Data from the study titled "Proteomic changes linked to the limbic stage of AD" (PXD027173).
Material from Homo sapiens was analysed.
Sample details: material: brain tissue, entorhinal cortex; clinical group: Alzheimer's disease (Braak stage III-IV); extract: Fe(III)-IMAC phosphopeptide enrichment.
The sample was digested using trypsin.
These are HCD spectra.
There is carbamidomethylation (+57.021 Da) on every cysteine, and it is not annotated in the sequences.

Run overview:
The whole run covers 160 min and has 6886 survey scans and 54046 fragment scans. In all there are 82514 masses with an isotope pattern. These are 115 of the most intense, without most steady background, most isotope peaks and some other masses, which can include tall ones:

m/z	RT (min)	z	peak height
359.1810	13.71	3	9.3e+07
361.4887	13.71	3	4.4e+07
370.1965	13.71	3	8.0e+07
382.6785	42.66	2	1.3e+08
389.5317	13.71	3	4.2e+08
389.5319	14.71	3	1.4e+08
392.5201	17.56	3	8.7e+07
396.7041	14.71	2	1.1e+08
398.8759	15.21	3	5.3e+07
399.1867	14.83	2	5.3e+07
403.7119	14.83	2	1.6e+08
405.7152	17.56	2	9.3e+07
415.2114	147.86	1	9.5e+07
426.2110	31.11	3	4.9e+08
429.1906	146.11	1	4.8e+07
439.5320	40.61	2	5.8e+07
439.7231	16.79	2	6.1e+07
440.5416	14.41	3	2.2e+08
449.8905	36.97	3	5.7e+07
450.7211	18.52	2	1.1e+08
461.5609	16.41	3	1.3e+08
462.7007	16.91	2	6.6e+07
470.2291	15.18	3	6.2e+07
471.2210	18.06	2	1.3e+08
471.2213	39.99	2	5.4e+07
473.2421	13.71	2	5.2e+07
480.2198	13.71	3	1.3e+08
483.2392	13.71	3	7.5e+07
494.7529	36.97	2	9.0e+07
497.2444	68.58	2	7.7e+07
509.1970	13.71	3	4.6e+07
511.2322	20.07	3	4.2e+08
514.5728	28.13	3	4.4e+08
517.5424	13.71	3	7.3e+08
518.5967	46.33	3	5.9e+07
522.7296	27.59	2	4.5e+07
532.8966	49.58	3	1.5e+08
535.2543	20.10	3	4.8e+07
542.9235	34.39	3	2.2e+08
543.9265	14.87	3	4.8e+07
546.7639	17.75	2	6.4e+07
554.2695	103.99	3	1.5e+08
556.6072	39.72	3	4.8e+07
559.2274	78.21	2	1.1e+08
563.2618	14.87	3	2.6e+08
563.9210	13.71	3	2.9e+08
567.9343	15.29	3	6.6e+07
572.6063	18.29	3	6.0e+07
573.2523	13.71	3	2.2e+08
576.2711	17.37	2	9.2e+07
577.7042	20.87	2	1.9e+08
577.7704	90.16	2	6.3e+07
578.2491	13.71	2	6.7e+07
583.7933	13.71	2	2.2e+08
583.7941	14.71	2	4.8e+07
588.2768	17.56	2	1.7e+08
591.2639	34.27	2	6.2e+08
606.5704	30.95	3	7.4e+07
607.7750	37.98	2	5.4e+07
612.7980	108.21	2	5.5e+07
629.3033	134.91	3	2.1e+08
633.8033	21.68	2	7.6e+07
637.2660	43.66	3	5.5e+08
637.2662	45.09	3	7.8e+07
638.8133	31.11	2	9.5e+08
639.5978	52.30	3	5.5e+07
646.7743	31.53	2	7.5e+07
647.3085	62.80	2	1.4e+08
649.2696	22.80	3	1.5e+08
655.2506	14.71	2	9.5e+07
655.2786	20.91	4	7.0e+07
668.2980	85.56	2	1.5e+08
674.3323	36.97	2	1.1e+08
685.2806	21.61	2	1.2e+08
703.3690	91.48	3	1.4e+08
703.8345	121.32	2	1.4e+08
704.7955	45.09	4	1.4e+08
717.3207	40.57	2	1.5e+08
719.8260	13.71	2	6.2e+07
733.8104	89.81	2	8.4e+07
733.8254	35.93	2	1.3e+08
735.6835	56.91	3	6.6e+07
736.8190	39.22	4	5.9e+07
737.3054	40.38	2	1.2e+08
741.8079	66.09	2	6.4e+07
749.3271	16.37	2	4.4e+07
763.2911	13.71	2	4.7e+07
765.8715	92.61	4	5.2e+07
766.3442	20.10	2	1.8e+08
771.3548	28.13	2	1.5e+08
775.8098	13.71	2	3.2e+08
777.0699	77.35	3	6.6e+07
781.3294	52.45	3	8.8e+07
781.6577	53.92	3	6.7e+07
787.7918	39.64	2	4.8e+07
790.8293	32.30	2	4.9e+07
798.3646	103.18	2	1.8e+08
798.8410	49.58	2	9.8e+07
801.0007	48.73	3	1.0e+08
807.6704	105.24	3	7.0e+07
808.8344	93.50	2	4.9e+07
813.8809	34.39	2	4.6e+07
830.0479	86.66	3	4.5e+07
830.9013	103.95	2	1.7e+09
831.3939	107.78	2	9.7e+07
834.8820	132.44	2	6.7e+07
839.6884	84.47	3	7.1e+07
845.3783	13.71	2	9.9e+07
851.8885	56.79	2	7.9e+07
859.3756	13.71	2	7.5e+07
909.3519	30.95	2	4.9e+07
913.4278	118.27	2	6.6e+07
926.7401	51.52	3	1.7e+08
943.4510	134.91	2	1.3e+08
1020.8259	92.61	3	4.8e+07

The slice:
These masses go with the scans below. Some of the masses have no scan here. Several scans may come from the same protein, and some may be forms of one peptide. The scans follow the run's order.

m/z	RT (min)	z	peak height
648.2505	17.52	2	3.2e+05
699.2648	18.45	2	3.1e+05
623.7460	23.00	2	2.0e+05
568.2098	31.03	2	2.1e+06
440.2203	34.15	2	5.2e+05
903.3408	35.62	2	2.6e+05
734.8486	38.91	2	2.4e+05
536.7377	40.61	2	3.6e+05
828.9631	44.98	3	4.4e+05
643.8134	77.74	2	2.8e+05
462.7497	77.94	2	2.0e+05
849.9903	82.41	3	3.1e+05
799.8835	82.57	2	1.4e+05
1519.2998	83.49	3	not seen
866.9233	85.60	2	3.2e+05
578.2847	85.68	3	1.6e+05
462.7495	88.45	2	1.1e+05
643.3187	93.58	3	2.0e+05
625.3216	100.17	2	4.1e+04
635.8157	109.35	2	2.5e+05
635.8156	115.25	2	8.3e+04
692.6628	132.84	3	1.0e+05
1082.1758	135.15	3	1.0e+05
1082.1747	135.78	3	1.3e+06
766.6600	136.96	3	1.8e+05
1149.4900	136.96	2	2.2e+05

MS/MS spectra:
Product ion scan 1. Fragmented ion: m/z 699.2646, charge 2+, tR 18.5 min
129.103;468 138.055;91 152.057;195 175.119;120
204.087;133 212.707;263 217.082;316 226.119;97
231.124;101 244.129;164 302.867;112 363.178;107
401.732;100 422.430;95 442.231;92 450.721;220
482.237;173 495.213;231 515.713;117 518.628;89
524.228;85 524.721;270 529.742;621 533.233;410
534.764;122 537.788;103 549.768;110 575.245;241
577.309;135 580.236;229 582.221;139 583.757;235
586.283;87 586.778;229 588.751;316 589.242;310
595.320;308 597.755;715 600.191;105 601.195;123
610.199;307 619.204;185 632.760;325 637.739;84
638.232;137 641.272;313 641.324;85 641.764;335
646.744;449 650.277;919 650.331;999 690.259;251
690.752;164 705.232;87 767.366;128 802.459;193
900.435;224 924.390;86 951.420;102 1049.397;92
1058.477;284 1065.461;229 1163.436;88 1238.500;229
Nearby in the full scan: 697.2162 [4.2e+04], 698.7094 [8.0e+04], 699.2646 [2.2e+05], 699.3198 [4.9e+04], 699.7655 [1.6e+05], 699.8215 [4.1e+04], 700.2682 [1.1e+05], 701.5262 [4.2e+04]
Fragment ions:
- b2, 244.129
- b4, 482.237
- b5, 595.320
- b7, 767.366
- b9, 1049.397
- b10, 1163.436
- b10++, 582.221
- b11++, 646.744
- y2-H2O, 217.082
- y7-H3PO4, 705.232
- b2-H2O, 226.119
- b3-H2O, 363.178
- b5-H2O, 577.309
- b9-H3PO4, 951.420
- b10-H3PO4, 1065.461
- b10-H3PO4++, 533.233
- b11-H3PO4++, 597.755
- b11-H2O++, 637.739
- b11-NH3++, 638.232
- prec-H3PO4++, 650.277
- prec-H2O++, 690.259
- prec-NH3++, 690.752
Best match: DKHTLGDS(+79.97)DNES [99%]

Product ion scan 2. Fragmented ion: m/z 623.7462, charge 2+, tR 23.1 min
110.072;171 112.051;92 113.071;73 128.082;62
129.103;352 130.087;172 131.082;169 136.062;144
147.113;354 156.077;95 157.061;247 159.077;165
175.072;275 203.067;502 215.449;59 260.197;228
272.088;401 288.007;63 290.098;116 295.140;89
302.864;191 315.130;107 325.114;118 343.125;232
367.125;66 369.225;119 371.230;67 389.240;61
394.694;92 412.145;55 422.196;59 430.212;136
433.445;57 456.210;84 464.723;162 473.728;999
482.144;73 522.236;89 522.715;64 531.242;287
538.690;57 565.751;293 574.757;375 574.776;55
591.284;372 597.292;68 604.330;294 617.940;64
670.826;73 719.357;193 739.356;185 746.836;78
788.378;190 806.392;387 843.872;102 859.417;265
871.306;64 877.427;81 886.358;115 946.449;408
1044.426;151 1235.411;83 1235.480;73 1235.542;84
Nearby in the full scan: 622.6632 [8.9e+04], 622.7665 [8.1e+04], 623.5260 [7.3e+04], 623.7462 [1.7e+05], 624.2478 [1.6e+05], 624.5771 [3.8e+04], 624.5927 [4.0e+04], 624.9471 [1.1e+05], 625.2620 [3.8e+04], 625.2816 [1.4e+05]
Fragment ions:
- y1, 147.113
- y2, 260.197
- y3, 389.240
- y5, 604.330
- y6, 719.357
- y7, 886.358
- y9, 1044.426
- y9++, 522.715
- b2, 203.067
- b3, 290.098
- y1-H2O, 129.103
- y1-NH3, 130.087
- y3-H2O, 371.230
- y7-H3PO4, 788.378
- y7-H3PO4++, 394.694
- y8-H3PO4, 859.417
- y8-H3PO4++, 430.212
- y9-H3PO4, 946.449
- y9-H3PO4++, 473.728
- y10-H3PO4++, 531.242
- b3-H2O, 272.088
- b4-H2O, 343.125
- a2, 175.072
- prec-H3PO4++, 574.757
- internal-SA-CO, 131.082
- internal-SA, 159.077
Best match: SDSAS(+79.97)DSQEIK [95%]

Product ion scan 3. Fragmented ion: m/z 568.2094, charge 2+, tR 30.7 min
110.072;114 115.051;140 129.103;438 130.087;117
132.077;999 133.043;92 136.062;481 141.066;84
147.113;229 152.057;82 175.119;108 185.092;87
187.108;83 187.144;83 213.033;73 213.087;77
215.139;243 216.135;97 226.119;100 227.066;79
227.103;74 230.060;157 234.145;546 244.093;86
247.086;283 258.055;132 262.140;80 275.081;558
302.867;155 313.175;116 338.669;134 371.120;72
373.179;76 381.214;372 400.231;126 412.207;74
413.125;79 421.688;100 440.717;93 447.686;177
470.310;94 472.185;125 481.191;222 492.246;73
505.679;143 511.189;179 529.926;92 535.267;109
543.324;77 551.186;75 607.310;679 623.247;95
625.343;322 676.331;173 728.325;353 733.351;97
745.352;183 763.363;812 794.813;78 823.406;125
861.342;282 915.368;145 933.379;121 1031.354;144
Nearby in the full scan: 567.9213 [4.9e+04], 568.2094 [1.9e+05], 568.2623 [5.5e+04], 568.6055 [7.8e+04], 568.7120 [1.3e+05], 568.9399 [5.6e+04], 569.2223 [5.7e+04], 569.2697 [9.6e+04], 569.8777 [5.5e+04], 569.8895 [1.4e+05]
Fragment ions:
- y1, 147.113
- y2, 234.145
- y3, 381.214
- y5, 607.310
- y7, 861.342
- y8++, 511.189
- b2, 275.081
- y1-H2O, 129.103
- y1-NH3, 130.087
- y2-H2O, 216.135
- y4-H2O, 492.246
- y6-H3PO4, 676.331
- y6-H3PO4++, 338.669
- y7-H3PO4, 763.363
- b2-NH3, 258.055
- a2, 247.086
- imm(C(cam)), 133.043
Best match: NCSS(+79.97)PEFSK [98%]

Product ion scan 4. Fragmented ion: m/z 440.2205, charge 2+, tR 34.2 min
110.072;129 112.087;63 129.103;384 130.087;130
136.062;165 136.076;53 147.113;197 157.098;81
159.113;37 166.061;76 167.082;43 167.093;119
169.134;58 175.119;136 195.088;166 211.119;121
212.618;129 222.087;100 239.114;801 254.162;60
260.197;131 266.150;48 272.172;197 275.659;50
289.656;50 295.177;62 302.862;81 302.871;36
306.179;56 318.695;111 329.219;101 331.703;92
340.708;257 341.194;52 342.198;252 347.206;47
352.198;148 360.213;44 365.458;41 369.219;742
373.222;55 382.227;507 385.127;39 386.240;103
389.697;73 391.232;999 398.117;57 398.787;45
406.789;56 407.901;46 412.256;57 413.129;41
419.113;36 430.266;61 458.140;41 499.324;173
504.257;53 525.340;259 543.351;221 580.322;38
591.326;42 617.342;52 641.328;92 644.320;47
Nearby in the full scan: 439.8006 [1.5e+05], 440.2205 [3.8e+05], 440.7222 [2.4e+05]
Fragment ions:
- y1, 147.113
- y2, 260.197
- y5, 641.328
- y6++, 389.697
- b2, 239.114
- b3, 352.198
- y1-H2O, 129.103
- y1-NH3, 130.087
- y3-H3PO4, 329.219
- y4-H3PO4, 430.266
- y5-H3PO4, 543.351
- y6-H3PO4++, 340.708
- a2, 211.119
- prec-H3PO4++, 391.232
- imm(H), 110.072
Best match: THLTS(+79.97)LK [80%]; else THLT(+79.97)SLK [20%]

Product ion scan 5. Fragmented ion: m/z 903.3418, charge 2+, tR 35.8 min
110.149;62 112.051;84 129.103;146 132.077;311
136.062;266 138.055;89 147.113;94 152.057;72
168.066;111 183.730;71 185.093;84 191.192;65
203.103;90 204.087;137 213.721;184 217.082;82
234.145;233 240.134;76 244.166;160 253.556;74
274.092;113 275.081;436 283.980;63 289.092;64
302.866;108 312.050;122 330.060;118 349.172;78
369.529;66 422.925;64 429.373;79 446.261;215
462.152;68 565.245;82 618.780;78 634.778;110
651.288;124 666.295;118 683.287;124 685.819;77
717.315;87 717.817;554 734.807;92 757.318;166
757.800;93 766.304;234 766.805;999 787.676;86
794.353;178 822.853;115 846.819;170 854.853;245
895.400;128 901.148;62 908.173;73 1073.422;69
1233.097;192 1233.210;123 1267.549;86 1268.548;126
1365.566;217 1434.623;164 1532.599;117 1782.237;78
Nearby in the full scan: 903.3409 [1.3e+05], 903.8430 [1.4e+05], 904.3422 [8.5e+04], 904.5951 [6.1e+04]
Fragment ions:
- y1, 147.113
- y2, 234.145
- y3, 349.172
- y5, 565.245
- y6, 666.295
- y8, 794.353
- y9, 895.400
- y12, 1267.549
- y14++, 766.304
- b2, 275.081
- y1-H2O, 129.103
- y14-H3PO4++, 717.315
- y12 M+1, 1268.548
Best match: NCPS(+79.97)PM(+15.99)QTGATTDDSK [99%]

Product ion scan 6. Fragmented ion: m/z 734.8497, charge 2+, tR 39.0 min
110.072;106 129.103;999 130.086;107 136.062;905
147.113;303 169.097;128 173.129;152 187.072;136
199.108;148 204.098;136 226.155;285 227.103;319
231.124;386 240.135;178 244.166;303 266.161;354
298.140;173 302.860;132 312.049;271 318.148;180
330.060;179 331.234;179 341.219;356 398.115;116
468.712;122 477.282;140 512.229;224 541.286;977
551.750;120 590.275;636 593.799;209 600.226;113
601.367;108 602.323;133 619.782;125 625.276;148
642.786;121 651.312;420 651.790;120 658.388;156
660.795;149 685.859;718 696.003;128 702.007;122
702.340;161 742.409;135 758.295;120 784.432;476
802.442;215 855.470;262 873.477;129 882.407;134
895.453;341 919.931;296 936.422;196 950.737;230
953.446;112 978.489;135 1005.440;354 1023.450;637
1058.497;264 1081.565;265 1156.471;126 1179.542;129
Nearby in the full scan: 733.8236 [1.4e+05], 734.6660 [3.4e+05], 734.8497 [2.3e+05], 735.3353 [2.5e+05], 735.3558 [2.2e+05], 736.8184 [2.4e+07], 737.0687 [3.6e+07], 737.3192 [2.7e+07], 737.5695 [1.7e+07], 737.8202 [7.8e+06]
Fragment ions:
- y1, 147.113
- y6, 742.409
- y9, 1156.471
- y10++, 642.786
- y1-H2O, 129.103
- y1-NH3, 130.086
- y9-H3PO4, 1058.497
- y10-H3PO4++, 593.799
- prec-H3PO4++, 685.859
Best match: ALKS(+79.97)CSPELQQK [35%]; else ALKSCS(+79.97)PELQQK [30%]

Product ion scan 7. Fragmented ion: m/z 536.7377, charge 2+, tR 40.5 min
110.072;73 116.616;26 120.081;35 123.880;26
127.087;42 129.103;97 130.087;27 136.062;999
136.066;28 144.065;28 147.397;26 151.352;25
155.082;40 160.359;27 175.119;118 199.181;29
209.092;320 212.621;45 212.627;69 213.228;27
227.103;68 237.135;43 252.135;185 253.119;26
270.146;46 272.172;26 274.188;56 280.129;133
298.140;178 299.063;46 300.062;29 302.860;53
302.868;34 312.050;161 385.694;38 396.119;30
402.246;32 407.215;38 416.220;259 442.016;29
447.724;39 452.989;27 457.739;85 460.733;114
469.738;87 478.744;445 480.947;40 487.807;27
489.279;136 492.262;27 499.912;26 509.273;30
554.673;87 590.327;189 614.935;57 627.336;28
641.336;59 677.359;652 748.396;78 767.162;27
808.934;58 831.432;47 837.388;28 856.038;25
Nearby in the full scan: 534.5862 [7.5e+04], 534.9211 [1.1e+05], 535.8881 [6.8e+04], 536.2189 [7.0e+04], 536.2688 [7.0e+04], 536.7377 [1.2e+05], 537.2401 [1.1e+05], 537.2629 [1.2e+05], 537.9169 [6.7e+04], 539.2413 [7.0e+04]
Fragment ions:
- y1, 175.119
- y2, 274.188
- y3, 402.246
- y4, 489.279
- y5, 590.327
- y6, 677.359
- y7, 748.396
- b1, 144.065
- b3, 396.119
- y8-H3PO4, 831.432
- y8-H3PO4++, 416.220
- b2-H3PO4, 227.103
- b3-H3PO4, 298.140
Best match: (+42.01)-TT(+79.97)ASTSQVR [98%]

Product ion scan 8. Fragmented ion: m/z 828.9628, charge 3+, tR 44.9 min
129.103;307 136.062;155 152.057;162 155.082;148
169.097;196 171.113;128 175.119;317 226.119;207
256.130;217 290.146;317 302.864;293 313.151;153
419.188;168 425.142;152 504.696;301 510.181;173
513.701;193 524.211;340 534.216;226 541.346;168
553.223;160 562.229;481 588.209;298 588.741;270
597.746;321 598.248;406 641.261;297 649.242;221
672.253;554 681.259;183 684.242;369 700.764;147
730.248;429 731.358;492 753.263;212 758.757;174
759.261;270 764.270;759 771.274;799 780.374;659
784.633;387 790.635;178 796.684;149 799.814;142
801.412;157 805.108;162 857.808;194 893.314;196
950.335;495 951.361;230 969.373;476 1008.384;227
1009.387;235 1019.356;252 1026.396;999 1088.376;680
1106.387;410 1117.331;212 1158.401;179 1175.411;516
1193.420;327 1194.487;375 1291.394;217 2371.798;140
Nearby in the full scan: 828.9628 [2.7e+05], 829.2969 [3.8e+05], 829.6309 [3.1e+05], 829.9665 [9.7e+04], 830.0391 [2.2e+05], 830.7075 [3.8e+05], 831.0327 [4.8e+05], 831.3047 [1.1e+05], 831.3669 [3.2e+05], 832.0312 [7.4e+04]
Fragment ions:
- y1, 175.119
- y2, 290.146
- y3, 419.188
- y4, 534.216
- y5, 649.242
- y6, 764.270
- y7, 893.314
- y8, 950.335
- y9, 1117.331
- y11, 1291.394
- y13++, 730.248
- y14++, 758.757
- y16++, 857.808
- b4, 425.142
- b5, 524.211
- b6, 684.242
- b7, 771.274
- b9, 969.373
- b10, 1026.396
- b10++, 513.701
- b11++, 562.229
- b12, 1194.487
- b12++, 597.746
- b13++, 641.261
- y9-H3PO4, 1019.356
- y9-H3PO4++, 510.181
- y10-H3PO4, 1106.387
- y11-H3PO4, 1193.420
- y13-H3PO4++, 681.259
- b7-H2O, 753.263
- b9-H2O, 951.361
- b10-H2O, 1008.384
- b10-H2O++, 504.696
- b11-H2O++, 553.223
- b12-H2O++, 588.741
- internal-GP, 155.082
- internal-PA, 169.097
- internal-GPA, 226.119
- internal-PTG, 256.130
- internal-GPAS, 313.151
- b12++ M+1, 598.248
- y14++ M+1, 759.261
- b10-H2O M+1, 1009.387
Best match: DGDHVCSPTGPASSS(+79.97)GEDDDEDR [99%]

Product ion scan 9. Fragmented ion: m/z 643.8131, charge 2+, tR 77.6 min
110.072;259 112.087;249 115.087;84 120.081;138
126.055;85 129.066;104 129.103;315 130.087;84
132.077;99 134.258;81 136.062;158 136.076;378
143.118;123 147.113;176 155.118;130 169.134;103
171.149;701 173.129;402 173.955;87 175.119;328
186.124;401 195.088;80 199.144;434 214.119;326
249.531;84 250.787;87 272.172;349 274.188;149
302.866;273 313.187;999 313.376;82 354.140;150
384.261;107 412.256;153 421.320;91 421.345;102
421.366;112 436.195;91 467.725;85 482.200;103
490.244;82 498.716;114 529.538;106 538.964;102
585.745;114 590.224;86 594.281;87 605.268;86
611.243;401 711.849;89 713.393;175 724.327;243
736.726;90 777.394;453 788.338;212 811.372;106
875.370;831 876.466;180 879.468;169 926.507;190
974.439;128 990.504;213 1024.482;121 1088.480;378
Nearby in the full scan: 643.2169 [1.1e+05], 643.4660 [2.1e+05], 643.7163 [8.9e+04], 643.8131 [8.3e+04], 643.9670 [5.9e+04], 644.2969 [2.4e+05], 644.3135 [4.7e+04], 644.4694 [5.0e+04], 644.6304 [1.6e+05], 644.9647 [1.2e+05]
Fragment ions:
- y1, 175.119
- y2, 274.188
- y6, 788.338
- y7, 875.370
- y8, 974.439
- y9, 1088.480
- y10++, 594.281
- b2, 199.144
- b3, 313.187
- b4, 412.256
- y4-H3PO4, 490.244
- y7-H3PO4, 777.394
- y7-CH4SO, 811.372
- y8-H3PO4, 876.466
- y9-H3PO4, 990.504
- y9-CH4SO, 1024.482
- a2, 171.149
- a4, 384.261
- internal-VN-CO, 186.124
- internal-VN, 214.119
- imm(R-NH3), 112.087
Best match: VVNVSSIM(+15.99)S(+79.97)VR [90%]; else VVNVSS(+79.97)IM(+15.99)SVR [5%]

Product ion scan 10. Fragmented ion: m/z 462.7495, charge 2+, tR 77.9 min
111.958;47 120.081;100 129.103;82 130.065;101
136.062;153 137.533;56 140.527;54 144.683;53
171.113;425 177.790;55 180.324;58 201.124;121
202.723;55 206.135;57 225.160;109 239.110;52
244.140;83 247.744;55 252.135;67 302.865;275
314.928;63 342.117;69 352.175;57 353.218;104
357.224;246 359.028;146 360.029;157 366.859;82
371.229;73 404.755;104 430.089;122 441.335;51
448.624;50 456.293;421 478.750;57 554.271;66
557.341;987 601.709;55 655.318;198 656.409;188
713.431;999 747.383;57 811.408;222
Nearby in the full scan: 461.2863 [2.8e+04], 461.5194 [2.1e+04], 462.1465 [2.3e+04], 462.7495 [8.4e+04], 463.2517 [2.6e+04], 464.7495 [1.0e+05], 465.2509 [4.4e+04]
Fragment ions:
- y2, 342.117
- y4, 554.271
- y5, 655.318
- y7, 811.408
- b2, 171.113
- b4, 371.229
- y2-H3PO4, 244.140
- y3-H3PO4, 357.224
- y4-H3PO4, 456.293
- y5-H3PO4, 557.341
- y6-H3PO4, 656.409
- y7-H3PO4, 713.431
- b4-H2O, 353.218
- internal-VT, 201.124
Best match: IGVTVLS(+79.97)R [65%]; else LGVTVLS(+79.97)R [35%]

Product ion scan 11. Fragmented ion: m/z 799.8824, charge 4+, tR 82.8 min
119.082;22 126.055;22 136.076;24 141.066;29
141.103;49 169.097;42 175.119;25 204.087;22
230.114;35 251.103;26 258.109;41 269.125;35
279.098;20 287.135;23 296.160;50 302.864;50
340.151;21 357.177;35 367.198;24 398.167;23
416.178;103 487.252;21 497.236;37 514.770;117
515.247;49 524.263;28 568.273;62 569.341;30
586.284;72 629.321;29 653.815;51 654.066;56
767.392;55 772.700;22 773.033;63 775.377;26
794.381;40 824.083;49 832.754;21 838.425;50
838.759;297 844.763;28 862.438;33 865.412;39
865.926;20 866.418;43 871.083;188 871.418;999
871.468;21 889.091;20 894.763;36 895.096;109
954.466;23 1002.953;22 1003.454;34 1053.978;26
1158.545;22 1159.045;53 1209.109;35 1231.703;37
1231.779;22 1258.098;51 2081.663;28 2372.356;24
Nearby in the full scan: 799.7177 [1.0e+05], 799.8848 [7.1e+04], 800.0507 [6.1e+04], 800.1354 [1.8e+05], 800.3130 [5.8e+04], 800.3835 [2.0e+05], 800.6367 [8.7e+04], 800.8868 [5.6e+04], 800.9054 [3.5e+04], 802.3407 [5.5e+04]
Fragment ions:
- y1, 175.119
- y7, 775.377
- y9++, 514.770
- y18++, 1002.953
- y21++, 1158.545
- y21+++, 772.700
- y24+++, 871.083
- y25+++, 894.763
- b3, 287.135
- b4, 416.178
- b5, 515.247
- b6, 586.284
- b2-H2O, 141.066
- b3-H2O, 269.125
- b4-H2O, 398.167
- b5-H2O, 497.236
- b6-H2O, 568.273
- a5, 487.252
- internal-PPT, 296.160
- internal-QEV, 357.177
- internal-APPT, 367.198
- y25+++ M+1, 895.096
- y18++ M+1, 1003.454
- y21++ M+1, 1159.045
Best match: GTQEVAPPTPLTPTSHTANTS(+79.97)PRPVSGMER [45%]; else GTQEVAPPTPLTPTS(+79.97)HTANTSPRPVSGMER [20%]; else GTQEVAPPTPLTPT(+79.97)SHTANTSPRPVSGMER [5%]; else GTQEVAPPTPLTPTSHT(+79.97)ANTSPRPVSGMER [5%]

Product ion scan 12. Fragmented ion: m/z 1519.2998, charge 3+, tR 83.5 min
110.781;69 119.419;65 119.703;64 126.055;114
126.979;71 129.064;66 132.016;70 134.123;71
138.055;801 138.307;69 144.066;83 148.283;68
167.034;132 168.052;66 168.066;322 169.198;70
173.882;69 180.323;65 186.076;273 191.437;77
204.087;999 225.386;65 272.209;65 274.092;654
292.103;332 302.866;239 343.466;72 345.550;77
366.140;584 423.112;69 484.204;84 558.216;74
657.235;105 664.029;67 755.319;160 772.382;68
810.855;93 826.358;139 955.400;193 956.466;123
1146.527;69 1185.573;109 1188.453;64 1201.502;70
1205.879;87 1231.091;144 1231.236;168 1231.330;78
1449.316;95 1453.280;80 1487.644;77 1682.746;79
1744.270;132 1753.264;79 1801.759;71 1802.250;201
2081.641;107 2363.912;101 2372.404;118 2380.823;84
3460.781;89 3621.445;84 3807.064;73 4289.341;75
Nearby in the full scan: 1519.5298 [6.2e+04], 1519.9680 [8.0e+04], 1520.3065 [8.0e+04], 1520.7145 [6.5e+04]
Fragment ions: -
Best match: unidentified

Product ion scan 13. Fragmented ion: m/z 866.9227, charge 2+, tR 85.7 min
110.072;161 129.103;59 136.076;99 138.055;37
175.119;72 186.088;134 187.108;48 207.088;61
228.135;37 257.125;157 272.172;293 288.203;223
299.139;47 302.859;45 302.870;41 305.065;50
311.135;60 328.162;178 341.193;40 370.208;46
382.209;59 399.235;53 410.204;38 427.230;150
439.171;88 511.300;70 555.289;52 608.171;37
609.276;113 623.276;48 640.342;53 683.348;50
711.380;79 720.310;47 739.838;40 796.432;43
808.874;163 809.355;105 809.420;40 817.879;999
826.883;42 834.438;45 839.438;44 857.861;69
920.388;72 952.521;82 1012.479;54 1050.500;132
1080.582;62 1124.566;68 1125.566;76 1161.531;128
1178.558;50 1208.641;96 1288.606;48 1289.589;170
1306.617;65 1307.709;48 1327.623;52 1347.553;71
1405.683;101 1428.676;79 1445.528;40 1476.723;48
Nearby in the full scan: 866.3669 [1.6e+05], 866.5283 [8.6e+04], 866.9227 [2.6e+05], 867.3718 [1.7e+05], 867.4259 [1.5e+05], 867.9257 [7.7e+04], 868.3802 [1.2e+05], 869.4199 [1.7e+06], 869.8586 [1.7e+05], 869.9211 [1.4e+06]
Fragment ions:
- y1, 175.119
- y2, 272.172
- y3, 439.171
- y5, 609.276
- y7, 809.355
- y9, 1050.500
- y10, 1178.558
- y11, 1306.617
- y12, 1405.683
- y13, 1476.723
- b2, 186.088
- b3, 257.125
- b4, 328.162
- b5, 427.230
- b6, 555.289
- b7, 683.348
- b8, 796.432
- b11, 1124.566
- y3-H3PO4, 341.193
- y5-H3PO4, 511.300
- y6-H3PO4, 640.342
- y6-H2O, 720.310
- y7-H3PO4, 711.380
- y8-H3PO4, 839.438
- y8-NH3, 920.388
- y9-H3PO4, 952.521
- y10-H3PO4, 1080.582
- y10-NH3, 1161.531
- y11-H3PO4, 1208.641
- y11-H2O, 1288.606
- y11-NH3, 1289.589
- y12-H3PO4, 1307.709
- b4-NH3, 311.135
- b5-NH3, 410.204
- a5, 399.235
- internal-VQ, 228.135
- internal-QQL, 370.208
- b11 M+1, 1125.566
Best match: GQAAVQQLQAEGLS(+79.97)PR [99%]

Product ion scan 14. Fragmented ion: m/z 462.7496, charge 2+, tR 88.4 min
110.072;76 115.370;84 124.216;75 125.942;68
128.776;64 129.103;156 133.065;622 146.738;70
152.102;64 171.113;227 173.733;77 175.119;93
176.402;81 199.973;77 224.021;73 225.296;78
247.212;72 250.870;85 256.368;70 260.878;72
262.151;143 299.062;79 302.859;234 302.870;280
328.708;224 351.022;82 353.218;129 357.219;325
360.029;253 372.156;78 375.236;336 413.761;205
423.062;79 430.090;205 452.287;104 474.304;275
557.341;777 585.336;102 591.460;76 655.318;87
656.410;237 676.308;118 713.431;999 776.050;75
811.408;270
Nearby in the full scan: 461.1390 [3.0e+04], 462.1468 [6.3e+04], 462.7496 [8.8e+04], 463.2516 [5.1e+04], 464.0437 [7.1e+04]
Fragment ions:
- y1, 175.119
- y2, 262.151
- y3, 375.236
- y4, 474.304
- y5, 655.318
- y7, 811.408
- b2, 171.113
- y5-H3PO4, 557.341
- y6-H3PO4, 656.410
- y6-H3PO4++, 328.708
- y7-H3PO4, 713.431
- b4-H3PO4, 353.218
- b5-H3PO4, 452.287
- prec-H3PO4++, 413.761
Best match: IGVT(+79.97)VLSR [65%]; else LGVT(+79.97)VLSR [35%]

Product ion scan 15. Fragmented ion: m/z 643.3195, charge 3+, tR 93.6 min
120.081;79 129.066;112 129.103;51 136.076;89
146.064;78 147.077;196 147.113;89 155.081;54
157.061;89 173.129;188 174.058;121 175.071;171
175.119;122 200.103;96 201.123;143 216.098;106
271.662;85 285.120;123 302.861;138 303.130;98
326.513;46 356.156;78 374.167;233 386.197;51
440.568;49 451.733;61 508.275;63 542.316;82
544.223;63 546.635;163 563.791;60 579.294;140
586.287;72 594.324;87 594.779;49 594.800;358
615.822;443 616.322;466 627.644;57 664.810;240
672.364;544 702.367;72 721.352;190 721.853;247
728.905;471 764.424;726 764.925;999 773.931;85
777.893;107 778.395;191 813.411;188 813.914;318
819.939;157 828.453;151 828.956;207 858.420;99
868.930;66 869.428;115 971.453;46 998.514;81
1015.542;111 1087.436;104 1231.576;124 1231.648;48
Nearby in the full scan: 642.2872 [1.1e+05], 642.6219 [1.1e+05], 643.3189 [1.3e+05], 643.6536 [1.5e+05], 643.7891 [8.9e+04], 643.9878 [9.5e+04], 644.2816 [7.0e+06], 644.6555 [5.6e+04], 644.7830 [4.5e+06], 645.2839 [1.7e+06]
Fragment ions:
- y1, 175.119
- y4, 542.316
- y4++, 271.662
- y10++, 664.810
- y11++, 721.352
- y12++, 777.893
- y13++, 813.411
- b2, 175.071
- b3, 303.130
- b4, 374.167
- y7-H3PO4++, 451.733
- y8-H3PO4, 1015.542
- y8-H3PO4++, 508.275
- y10-H3PO4++, 615.822
- y11-H3PO4++, 672.364
- y12-H3PO4++, 728.905
- y13-H3PO4++, 764.424
- y14-H3PO4++, 828.453
- y14-NH3++, 868.930
- b2-H2O, 157.061
- b3-H2O, 285.120
- b4-H2O, 356.156
- a2, 147.077
- internal-LS-CO, 173.129
- internal-QA, 200.103
- internal-LS, 201.123
- internal-SQ, 216.098
- imm(Y), 136.076
- y10-H3PO4++ M+1, 616.322
- y11++ M+1, 721.853
- y13-H3PO4++ M+1, 764.925
- y12++ M+1, 778.395
- y13++ M+1, 813.914
- y14-H3PO4++ M+1, 828.956
- y14-NH3++ M+1, 869.428
Best match: SSQALLSQLYQS(+79.97)PNRR [99%]

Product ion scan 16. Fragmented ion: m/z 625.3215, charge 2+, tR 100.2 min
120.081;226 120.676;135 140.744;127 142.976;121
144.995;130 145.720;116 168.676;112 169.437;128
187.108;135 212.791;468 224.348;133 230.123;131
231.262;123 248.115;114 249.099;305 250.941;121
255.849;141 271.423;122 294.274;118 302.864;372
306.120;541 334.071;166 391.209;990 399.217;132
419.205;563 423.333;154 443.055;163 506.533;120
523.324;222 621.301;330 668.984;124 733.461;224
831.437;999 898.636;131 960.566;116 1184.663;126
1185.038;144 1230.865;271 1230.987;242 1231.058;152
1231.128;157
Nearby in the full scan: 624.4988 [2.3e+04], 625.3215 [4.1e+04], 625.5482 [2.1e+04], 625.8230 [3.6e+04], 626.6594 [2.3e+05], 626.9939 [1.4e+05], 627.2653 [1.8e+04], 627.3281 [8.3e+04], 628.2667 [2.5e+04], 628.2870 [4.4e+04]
Fragment ions:
- y5, 621.301
- y7, 831.437
- b2, 249.099
- b3, 306.120
- b4, 419.205
- y5-H3PO4, 523.324
- y7-H3PO4, 733.461
- a4, 391.209
Best match: (-17.03)-QHGIPIPVT(+79.97)PK [90%]

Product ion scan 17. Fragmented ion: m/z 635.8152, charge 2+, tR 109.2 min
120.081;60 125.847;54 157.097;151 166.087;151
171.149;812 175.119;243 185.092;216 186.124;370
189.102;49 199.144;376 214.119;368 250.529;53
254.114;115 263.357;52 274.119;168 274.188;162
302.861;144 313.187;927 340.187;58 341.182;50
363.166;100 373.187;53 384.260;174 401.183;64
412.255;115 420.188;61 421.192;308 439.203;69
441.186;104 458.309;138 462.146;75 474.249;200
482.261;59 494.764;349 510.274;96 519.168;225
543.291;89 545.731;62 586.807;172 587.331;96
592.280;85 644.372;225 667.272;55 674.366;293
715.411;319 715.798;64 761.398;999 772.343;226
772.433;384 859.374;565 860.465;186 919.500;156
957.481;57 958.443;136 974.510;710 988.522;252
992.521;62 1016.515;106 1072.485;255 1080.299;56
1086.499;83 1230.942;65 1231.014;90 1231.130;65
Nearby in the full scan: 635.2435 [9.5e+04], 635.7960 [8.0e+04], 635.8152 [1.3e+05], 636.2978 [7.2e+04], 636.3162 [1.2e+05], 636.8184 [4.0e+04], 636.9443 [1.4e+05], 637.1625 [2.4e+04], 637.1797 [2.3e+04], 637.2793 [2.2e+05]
Compared with scan 9, this peptide measures about 16.00 Da lighter. Recurring here: scan 9's b2, b3, b4, y1 and y2. Shifted by that mass: scan 9's y6 to 772.343, y7 to 859.374, y8 to 958.443, y9 to 1072.485.
Fragment ions:
- y1, 175.119
- y2, 274.188
- y3, 441.186
- y6, 772.343
- y7, 859.374
- y8, 958.443
- y9, 1072.485
- b2, 199.144
- b3, 313.187
- b4, 412.255
- y4-H3PO4, 474.249
- y5-H3PO4, 587.331
- y6-H3PO4, 674.366
- y7-H3PO4, 761.398
- y8-H3PO4, 860.465
- y9-H3PO4, 974.510
- b5-NH3, 482.261
- a2, 171.149
- a4, 384.260
- internal-VN-CO, 186.124
- internal-VN, 214.119
Best match: VVNVSSIMS(+79.97)VR [99%]

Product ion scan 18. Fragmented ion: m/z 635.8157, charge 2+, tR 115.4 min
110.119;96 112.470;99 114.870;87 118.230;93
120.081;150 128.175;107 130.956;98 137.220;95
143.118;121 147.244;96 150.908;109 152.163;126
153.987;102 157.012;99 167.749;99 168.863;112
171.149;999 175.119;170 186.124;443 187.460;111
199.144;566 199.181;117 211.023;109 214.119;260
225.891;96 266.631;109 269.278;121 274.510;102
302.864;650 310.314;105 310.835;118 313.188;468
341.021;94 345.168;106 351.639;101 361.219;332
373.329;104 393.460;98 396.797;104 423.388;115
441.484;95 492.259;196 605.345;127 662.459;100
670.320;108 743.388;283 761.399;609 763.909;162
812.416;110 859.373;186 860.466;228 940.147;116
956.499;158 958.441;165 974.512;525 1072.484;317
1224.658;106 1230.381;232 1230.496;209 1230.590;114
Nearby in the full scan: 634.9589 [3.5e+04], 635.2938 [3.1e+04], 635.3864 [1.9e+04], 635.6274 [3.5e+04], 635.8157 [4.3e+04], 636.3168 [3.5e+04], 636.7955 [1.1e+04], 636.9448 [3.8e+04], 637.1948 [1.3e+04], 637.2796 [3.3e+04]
Same precursor as scan 17, but 6 min later. A modification may sit on another residue here, which would move the fragments between the two sites. The peaks in common include scan 17's b2, b3, y1, y7, y8 and y9.
Fragment ions:
- y1, 175.119
- y3, 361.219
- y4, 492.259
- y5, 605.345
- y7, 859.373
- y8, 958.441
- y9, 1072.484
- b2, 199.144
- b3, 313.188
- y7-H3PO4, 761.399
- y8-H3PO4, 860.466
- y9-H3PO4, 974.512
- a2, 171.149
- internal-VN-CO, 186.124
- internal-VN, 214.119
Best match: VVNVSS(+79.97)IMSVR [65%]; else VVNVS(+79.97)SIMSVR [35%]

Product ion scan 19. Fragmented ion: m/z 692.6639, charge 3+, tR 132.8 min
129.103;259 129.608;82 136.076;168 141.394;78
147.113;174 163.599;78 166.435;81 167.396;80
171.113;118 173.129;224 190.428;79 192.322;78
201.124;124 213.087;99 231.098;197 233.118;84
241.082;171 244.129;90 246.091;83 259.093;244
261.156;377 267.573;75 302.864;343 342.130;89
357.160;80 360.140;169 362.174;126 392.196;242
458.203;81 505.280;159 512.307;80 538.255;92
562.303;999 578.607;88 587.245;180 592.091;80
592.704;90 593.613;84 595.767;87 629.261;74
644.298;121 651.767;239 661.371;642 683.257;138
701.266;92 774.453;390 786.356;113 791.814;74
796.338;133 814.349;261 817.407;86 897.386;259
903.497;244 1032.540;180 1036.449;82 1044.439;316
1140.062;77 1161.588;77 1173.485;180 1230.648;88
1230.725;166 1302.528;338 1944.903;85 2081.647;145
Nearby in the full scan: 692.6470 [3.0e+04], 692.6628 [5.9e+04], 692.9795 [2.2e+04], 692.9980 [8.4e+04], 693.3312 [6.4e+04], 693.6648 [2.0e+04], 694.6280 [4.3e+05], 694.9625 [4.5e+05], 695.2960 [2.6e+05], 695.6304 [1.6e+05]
Fragment ions:
- y1, 147.113
- y2, 261.156
- y3, 392.196
- y4, 505.280
- y5, 562.303
- y6, 661.371
- y7, 774.453
- y8, 903.497
- y9, 1032.540
- y10, 1161.588
- b5, 701.266
- b6, 814.349
- b7++, 458.203
- b8, 1044.439
- b9, 1173.485
- b9++, 587.245
- b10, 1302.528
- b10++, 651.767
- b13++, 786.356
- y1-H2O, 129.103
- y2-NH3, 244.129
- b5-H2O, 683.257
- b5-H2O++, 342.130
- b6-H2O, 796.338
- b7-H2O, 897.386
- b9-H3PO4++, 538.255
- internal-GL, 171.113
- internal-ET-H2O, 213.087
- internal-ET, 231.098
- internal-EE-H2O, 241.082
- internal-MN, 246.091
- internal-EE, 259.093
- internal-TEE, 360.140
Best match: FRS(+79.97)ETITEEELVGLMNK [98%]

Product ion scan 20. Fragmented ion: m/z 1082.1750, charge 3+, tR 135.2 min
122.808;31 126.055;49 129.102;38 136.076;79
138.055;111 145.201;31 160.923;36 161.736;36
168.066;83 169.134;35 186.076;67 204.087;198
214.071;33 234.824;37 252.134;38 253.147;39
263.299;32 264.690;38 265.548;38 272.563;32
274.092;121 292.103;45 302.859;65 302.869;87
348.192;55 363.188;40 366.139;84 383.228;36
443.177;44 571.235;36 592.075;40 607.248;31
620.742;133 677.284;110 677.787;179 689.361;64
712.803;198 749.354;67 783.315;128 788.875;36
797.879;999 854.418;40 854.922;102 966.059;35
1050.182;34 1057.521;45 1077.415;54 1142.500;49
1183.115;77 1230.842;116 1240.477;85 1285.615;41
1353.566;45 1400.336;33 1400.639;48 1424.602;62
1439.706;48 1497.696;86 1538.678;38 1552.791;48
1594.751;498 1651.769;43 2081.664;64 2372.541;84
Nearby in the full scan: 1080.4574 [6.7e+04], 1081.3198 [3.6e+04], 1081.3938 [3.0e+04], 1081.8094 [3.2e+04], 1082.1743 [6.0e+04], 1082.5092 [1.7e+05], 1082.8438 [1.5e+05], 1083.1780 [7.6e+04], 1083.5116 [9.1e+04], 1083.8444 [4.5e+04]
Fragment ions:
- y3, 363.188
- y12, 1285.615
- y13, 1400.639
- y14, 1497.696
- y14++, 749.354
- y15, 1594.751
- y15++, 797.879
- y16++, 854.418
- b4, 443.177
- b6, 571.235
- b10, 1077.415
- b11, 1240.477
- b12, 1353.566
- b13, 1424.602
- y1-H2O, 129.102
- y15-H2O++, 788.875
- b8-H3PO4, 783.315
- b11-H3PO4, 1142.500
- b14-H3PO4, 1439.706
- b15-H3PO4, 1552.791
- internal-YLA, 348.192
- imm(Y), 136.076
Best match: SPEEGAET(+79.97)PVYLALLPPDAEGPHGQFVSEK [80%]; else PSEEGAET(+79.97)PVYLALLPPDAEGPHGQFVSEK [5%]

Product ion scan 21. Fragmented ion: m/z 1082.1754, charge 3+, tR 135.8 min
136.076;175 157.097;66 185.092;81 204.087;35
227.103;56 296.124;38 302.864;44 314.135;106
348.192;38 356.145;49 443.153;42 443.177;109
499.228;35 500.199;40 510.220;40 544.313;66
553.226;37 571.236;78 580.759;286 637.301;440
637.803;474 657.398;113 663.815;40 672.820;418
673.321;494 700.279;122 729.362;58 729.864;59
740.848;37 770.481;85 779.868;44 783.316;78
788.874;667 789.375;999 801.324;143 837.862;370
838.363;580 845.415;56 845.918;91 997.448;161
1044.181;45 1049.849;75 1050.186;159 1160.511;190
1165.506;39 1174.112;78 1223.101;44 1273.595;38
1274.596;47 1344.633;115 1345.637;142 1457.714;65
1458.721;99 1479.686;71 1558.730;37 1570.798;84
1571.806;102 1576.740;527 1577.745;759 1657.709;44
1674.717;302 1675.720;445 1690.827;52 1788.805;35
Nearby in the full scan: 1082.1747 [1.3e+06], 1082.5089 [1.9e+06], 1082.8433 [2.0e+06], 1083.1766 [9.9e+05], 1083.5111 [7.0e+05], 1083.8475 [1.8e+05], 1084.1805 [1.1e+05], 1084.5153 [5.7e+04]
Fragment ions:
- y3, 443.153
- y10, 1165.506
- y15, 1674.717
- y15++, 837.862
- b2, 185.092
- b3, 314.135
- b4, 443.177
- b5, 500.199
- b6, 571.236
- b7, 700.279
- b8, 801.324
- b10, 997.448
- b11, 1160.511
- b12, 1273.595
- b13, 1344.633
- b14, 1457.714
- b15, 1570.798
- y14-H3PO4, 1479.686
- y15-H3PO4, 1576.740
- y15-H3PO4++, 788.874
- y16-H3PO4++, 845.415
- b3-H2O, 296.124
- b6-H2O, 553.226
- b8-H2O, 783.316
- a2, 157.097
- internal-YLA, 348.192
- internal-PEE, 356.145
- internal-PPDAE, 510.220
- internal-PVYLA, 544.313
- internal-PVYLAL, 657.398
- imm(Y), 136.076
- y15-H3PO4++ M+1, 789.375
- y15++ M+1, 838.363
- y16-H3PO4++ M+1, 845.918
- b12 M+1, 1274.596
- b13 M+1, 1345.637
- b14 M+1, 1458.721
- b15 M+1, 1571.806
- y15-H3PO4 M+1, 1577.745
- y15 M+1, 1675.720
Best match: SPEEGAETPVYLALLPPDAEGPHGQFVS(+79.97)EK [75%]; else PSEEGAETPVYLALLPPDAEGPHGQFVS(+79.97)EK [25%]

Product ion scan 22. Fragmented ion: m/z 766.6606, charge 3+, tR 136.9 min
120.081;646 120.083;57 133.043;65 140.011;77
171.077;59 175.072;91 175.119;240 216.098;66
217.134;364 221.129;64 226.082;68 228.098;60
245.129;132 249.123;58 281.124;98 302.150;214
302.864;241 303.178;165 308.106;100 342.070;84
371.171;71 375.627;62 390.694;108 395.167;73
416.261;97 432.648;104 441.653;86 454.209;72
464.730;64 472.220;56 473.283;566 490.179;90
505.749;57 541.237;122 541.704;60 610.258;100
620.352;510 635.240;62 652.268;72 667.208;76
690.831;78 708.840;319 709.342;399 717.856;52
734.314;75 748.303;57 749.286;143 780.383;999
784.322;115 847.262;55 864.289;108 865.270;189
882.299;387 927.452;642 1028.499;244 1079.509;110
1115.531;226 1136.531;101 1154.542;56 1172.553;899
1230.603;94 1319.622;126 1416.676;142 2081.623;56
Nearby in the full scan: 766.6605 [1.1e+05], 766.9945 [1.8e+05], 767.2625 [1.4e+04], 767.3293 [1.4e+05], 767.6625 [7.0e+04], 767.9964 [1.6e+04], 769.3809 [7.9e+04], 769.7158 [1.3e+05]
Fragment ions:
- y1, 175.119
- y2, 303.178
- y3, 416.261
- y4, 473.283
- y5, 620.352
- y6, 780.383
- y6++, 390.694
- y7, 927.452
- y8, 1028.499
- y9, 1115.531
- y10, 1172.553
- y11, 1319.622
- y12, 1416.676
- y12++, 708.840
- b2, 175.072
- b3, 342.070
- b6, 667.208
- b8, 882.299
- y8-H2O++, 505.749
- y10-H2O, 1154.542
- b8-H3PO4, 784.322
- b8-H2O, 864.289
- b8-NH3, 865.270
- internal-NT, 216.098
- internal-PF-CO, 217.134
- internal-TF-CO, 221.129
- internal-PF, 245.129
- internal-TF, 249.123
- internal-PFG, 302.150
- internal-FC, 308.106
- internal-PNNTN, 541.237
- imm(F), 120.081
- imm(C(cam)), 133.043
- y12++ M+1, 709.342
Best match: SSS(+79.97)PNNTNPFGSTFCFGLQR [95%]

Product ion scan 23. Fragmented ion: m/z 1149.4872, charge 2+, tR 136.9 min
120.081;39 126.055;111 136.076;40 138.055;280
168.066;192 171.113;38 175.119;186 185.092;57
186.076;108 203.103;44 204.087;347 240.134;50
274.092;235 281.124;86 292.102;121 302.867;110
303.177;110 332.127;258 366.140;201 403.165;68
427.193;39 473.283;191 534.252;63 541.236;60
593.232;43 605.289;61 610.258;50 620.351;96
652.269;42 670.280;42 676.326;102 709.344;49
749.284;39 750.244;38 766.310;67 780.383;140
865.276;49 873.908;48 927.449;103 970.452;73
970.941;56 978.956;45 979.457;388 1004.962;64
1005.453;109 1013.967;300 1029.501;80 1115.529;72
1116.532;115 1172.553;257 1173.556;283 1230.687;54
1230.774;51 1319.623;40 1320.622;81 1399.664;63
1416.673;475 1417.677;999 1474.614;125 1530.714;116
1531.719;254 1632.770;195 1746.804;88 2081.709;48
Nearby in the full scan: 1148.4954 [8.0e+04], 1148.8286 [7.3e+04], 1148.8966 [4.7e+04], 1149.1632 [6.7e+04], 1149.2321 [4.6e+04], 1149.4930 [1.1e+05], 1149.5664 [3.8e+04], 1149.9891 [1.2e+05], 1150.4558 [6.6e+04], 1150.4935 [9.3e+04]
Same neutral mass as scan 22, in a different charge state and at about the same time. Shared peaks include scan 22's y4, y5, y6, y7, y9, y10, y11 and y12.
Fragment ions:
- y1, 175.119
- y2, 303.177
- y4, 473.283
- y5, 620.351
- y6, 780.383
- y7, 927.449
- y9, 1115.529
- y10, 1172.553
- y11, 1319.623
- y12, 1416.673
- y13, 1530.714
- y17++, 978.956
- b7-H3PO4, 670.280
- b7-H2O, 750.244
- b8-NH3, 865.276
- internal-PNNT, 427.193
- internal-PNNTN, 541.236
- imm(F), 120.081
- y10 M+1, 1173.556
Best match: SSS(+79.97)PNNTNPFGSTFCFGLQR [50%]; else S(+79.97)SSPNNTNPFGSTFCFGLQR [30%]; else SS(+79.97)SPNNTNPFGSTFCFGLQR [15%]

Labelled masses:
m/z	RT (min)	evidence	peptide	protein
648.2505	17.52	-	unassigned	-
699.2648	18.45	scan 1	DKHTLGDS(+79.97)DNES	FTH1
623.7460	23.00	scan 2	SDSAS(+79.97)DSQEIK	NMT2
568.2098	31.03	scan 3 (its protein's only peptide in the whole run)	NCSS(+79.97)PEFSK	CPNE1 (rests on one peptide)
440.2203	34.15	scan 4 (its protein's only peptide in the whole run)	THLTS(+79.97)LK (site uncertain)	TSN (rests on one peptide)
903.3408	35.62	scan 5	NCPS(+79.97)PM(+15.99)QTGATTDDSK	ELAVL4
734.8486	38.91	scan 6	ALKS(+79.97)CSPELQQK (only a guess)	CBR1, if the peptide is right
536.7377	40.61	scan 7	(+42.01)-TT(+79.97)ASTSQVR	FTH1
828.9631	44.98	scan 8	DGDHVCSPTGPASSS(+79.97)GEDDDEDR	DDHD1
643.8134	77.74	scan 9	VVNVSSIM(+15.99)S(+79.97)VR (site uncertain)	CBR1
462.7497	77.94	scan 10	IGVTVLS(+79.97)R (I or L uncertain)	CBR1 (or a close relative)
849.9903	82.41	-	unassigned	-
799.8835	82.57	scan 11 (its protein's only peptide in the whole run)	GTQEVAPPTPLTPTSHTANTS(+79.97)PRPVSGMER (only a guess)	CSNK1D, if the peptide is right (rests on one peptide)
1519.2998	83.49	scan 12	unassigned	-
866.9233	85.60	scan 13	GQAAVQQLQAEGLS(+79.97)PR	CBR1 (or a close relative)
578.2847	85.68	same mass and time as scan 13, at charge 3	GQAAVQQLQAEGLS(+79.97)PR	CBR1 (or a close relative)
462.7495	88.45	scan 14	IGVT(+79.97)VLSR (I or L uncertain)	CBR1 (or a close relative)
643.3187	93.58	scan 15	SSQALLSQLYQS(+79.97)PNRR	ELAVL4
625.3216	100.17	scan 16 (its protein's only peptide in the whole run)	(-17.03)-QHGIPIPVT(+79.97)PK	ASS1 (rests on one peptide)
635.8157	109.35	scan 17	VVNVSSIMS(+79.97)VR	CBR1
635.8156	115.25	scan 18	VVNVSS(+79.97)IMSVR (site uncertain)	CBR1
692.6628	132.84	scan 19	FRS(+79.97)ETITEEELVGLMNK	CBR1
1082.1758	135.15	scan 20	SPEEGAET(+79.97)PVYLALLPPDAEGPHGQFVSEK (uncertain)	CBR1, if the peptide is right
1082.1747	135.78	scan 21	SPEEGAETPVYLALLPPDAEGPHGQFVS(+79.97)EK (uncertain)	CBR1, if the peptide is right
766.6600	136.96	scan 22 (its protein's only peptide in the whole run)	SSS(+79.97)PNNTNPFGSTFCFGLQR	PHAF1 (rests on one peptide)
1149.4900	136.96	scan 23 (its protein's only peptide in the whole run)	SSS(+79.97)PNNTNPFGSTFCFGLQR (site uncertain)	PHAF1 (rests on one peptide)

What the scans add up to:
- Scans 1 and 7: 2 peptides of Ferritin heavy chain (FTH1, P02794). These scans cover residues 2-10 and 172-183 of its 183 residues.
- Scans 5 and 15: 2 peptides of ELAV-like protein 4 (ELAVL4, P26378). These scans cover residues 35-50 and 222-237 of its 385 residues.
- Scans 9, 10, 13, 14, 17, 18 and 19: 4 peptides of Carbonyl reductase [NADPH] 1 (CBR1, P16152). These scans cover residues 43-58, 135-145, 158-174 and 199-206 of its 277 residues. 2 of the peptides could also come from a close relative. Scans 6, 20 and 21 may belong here too.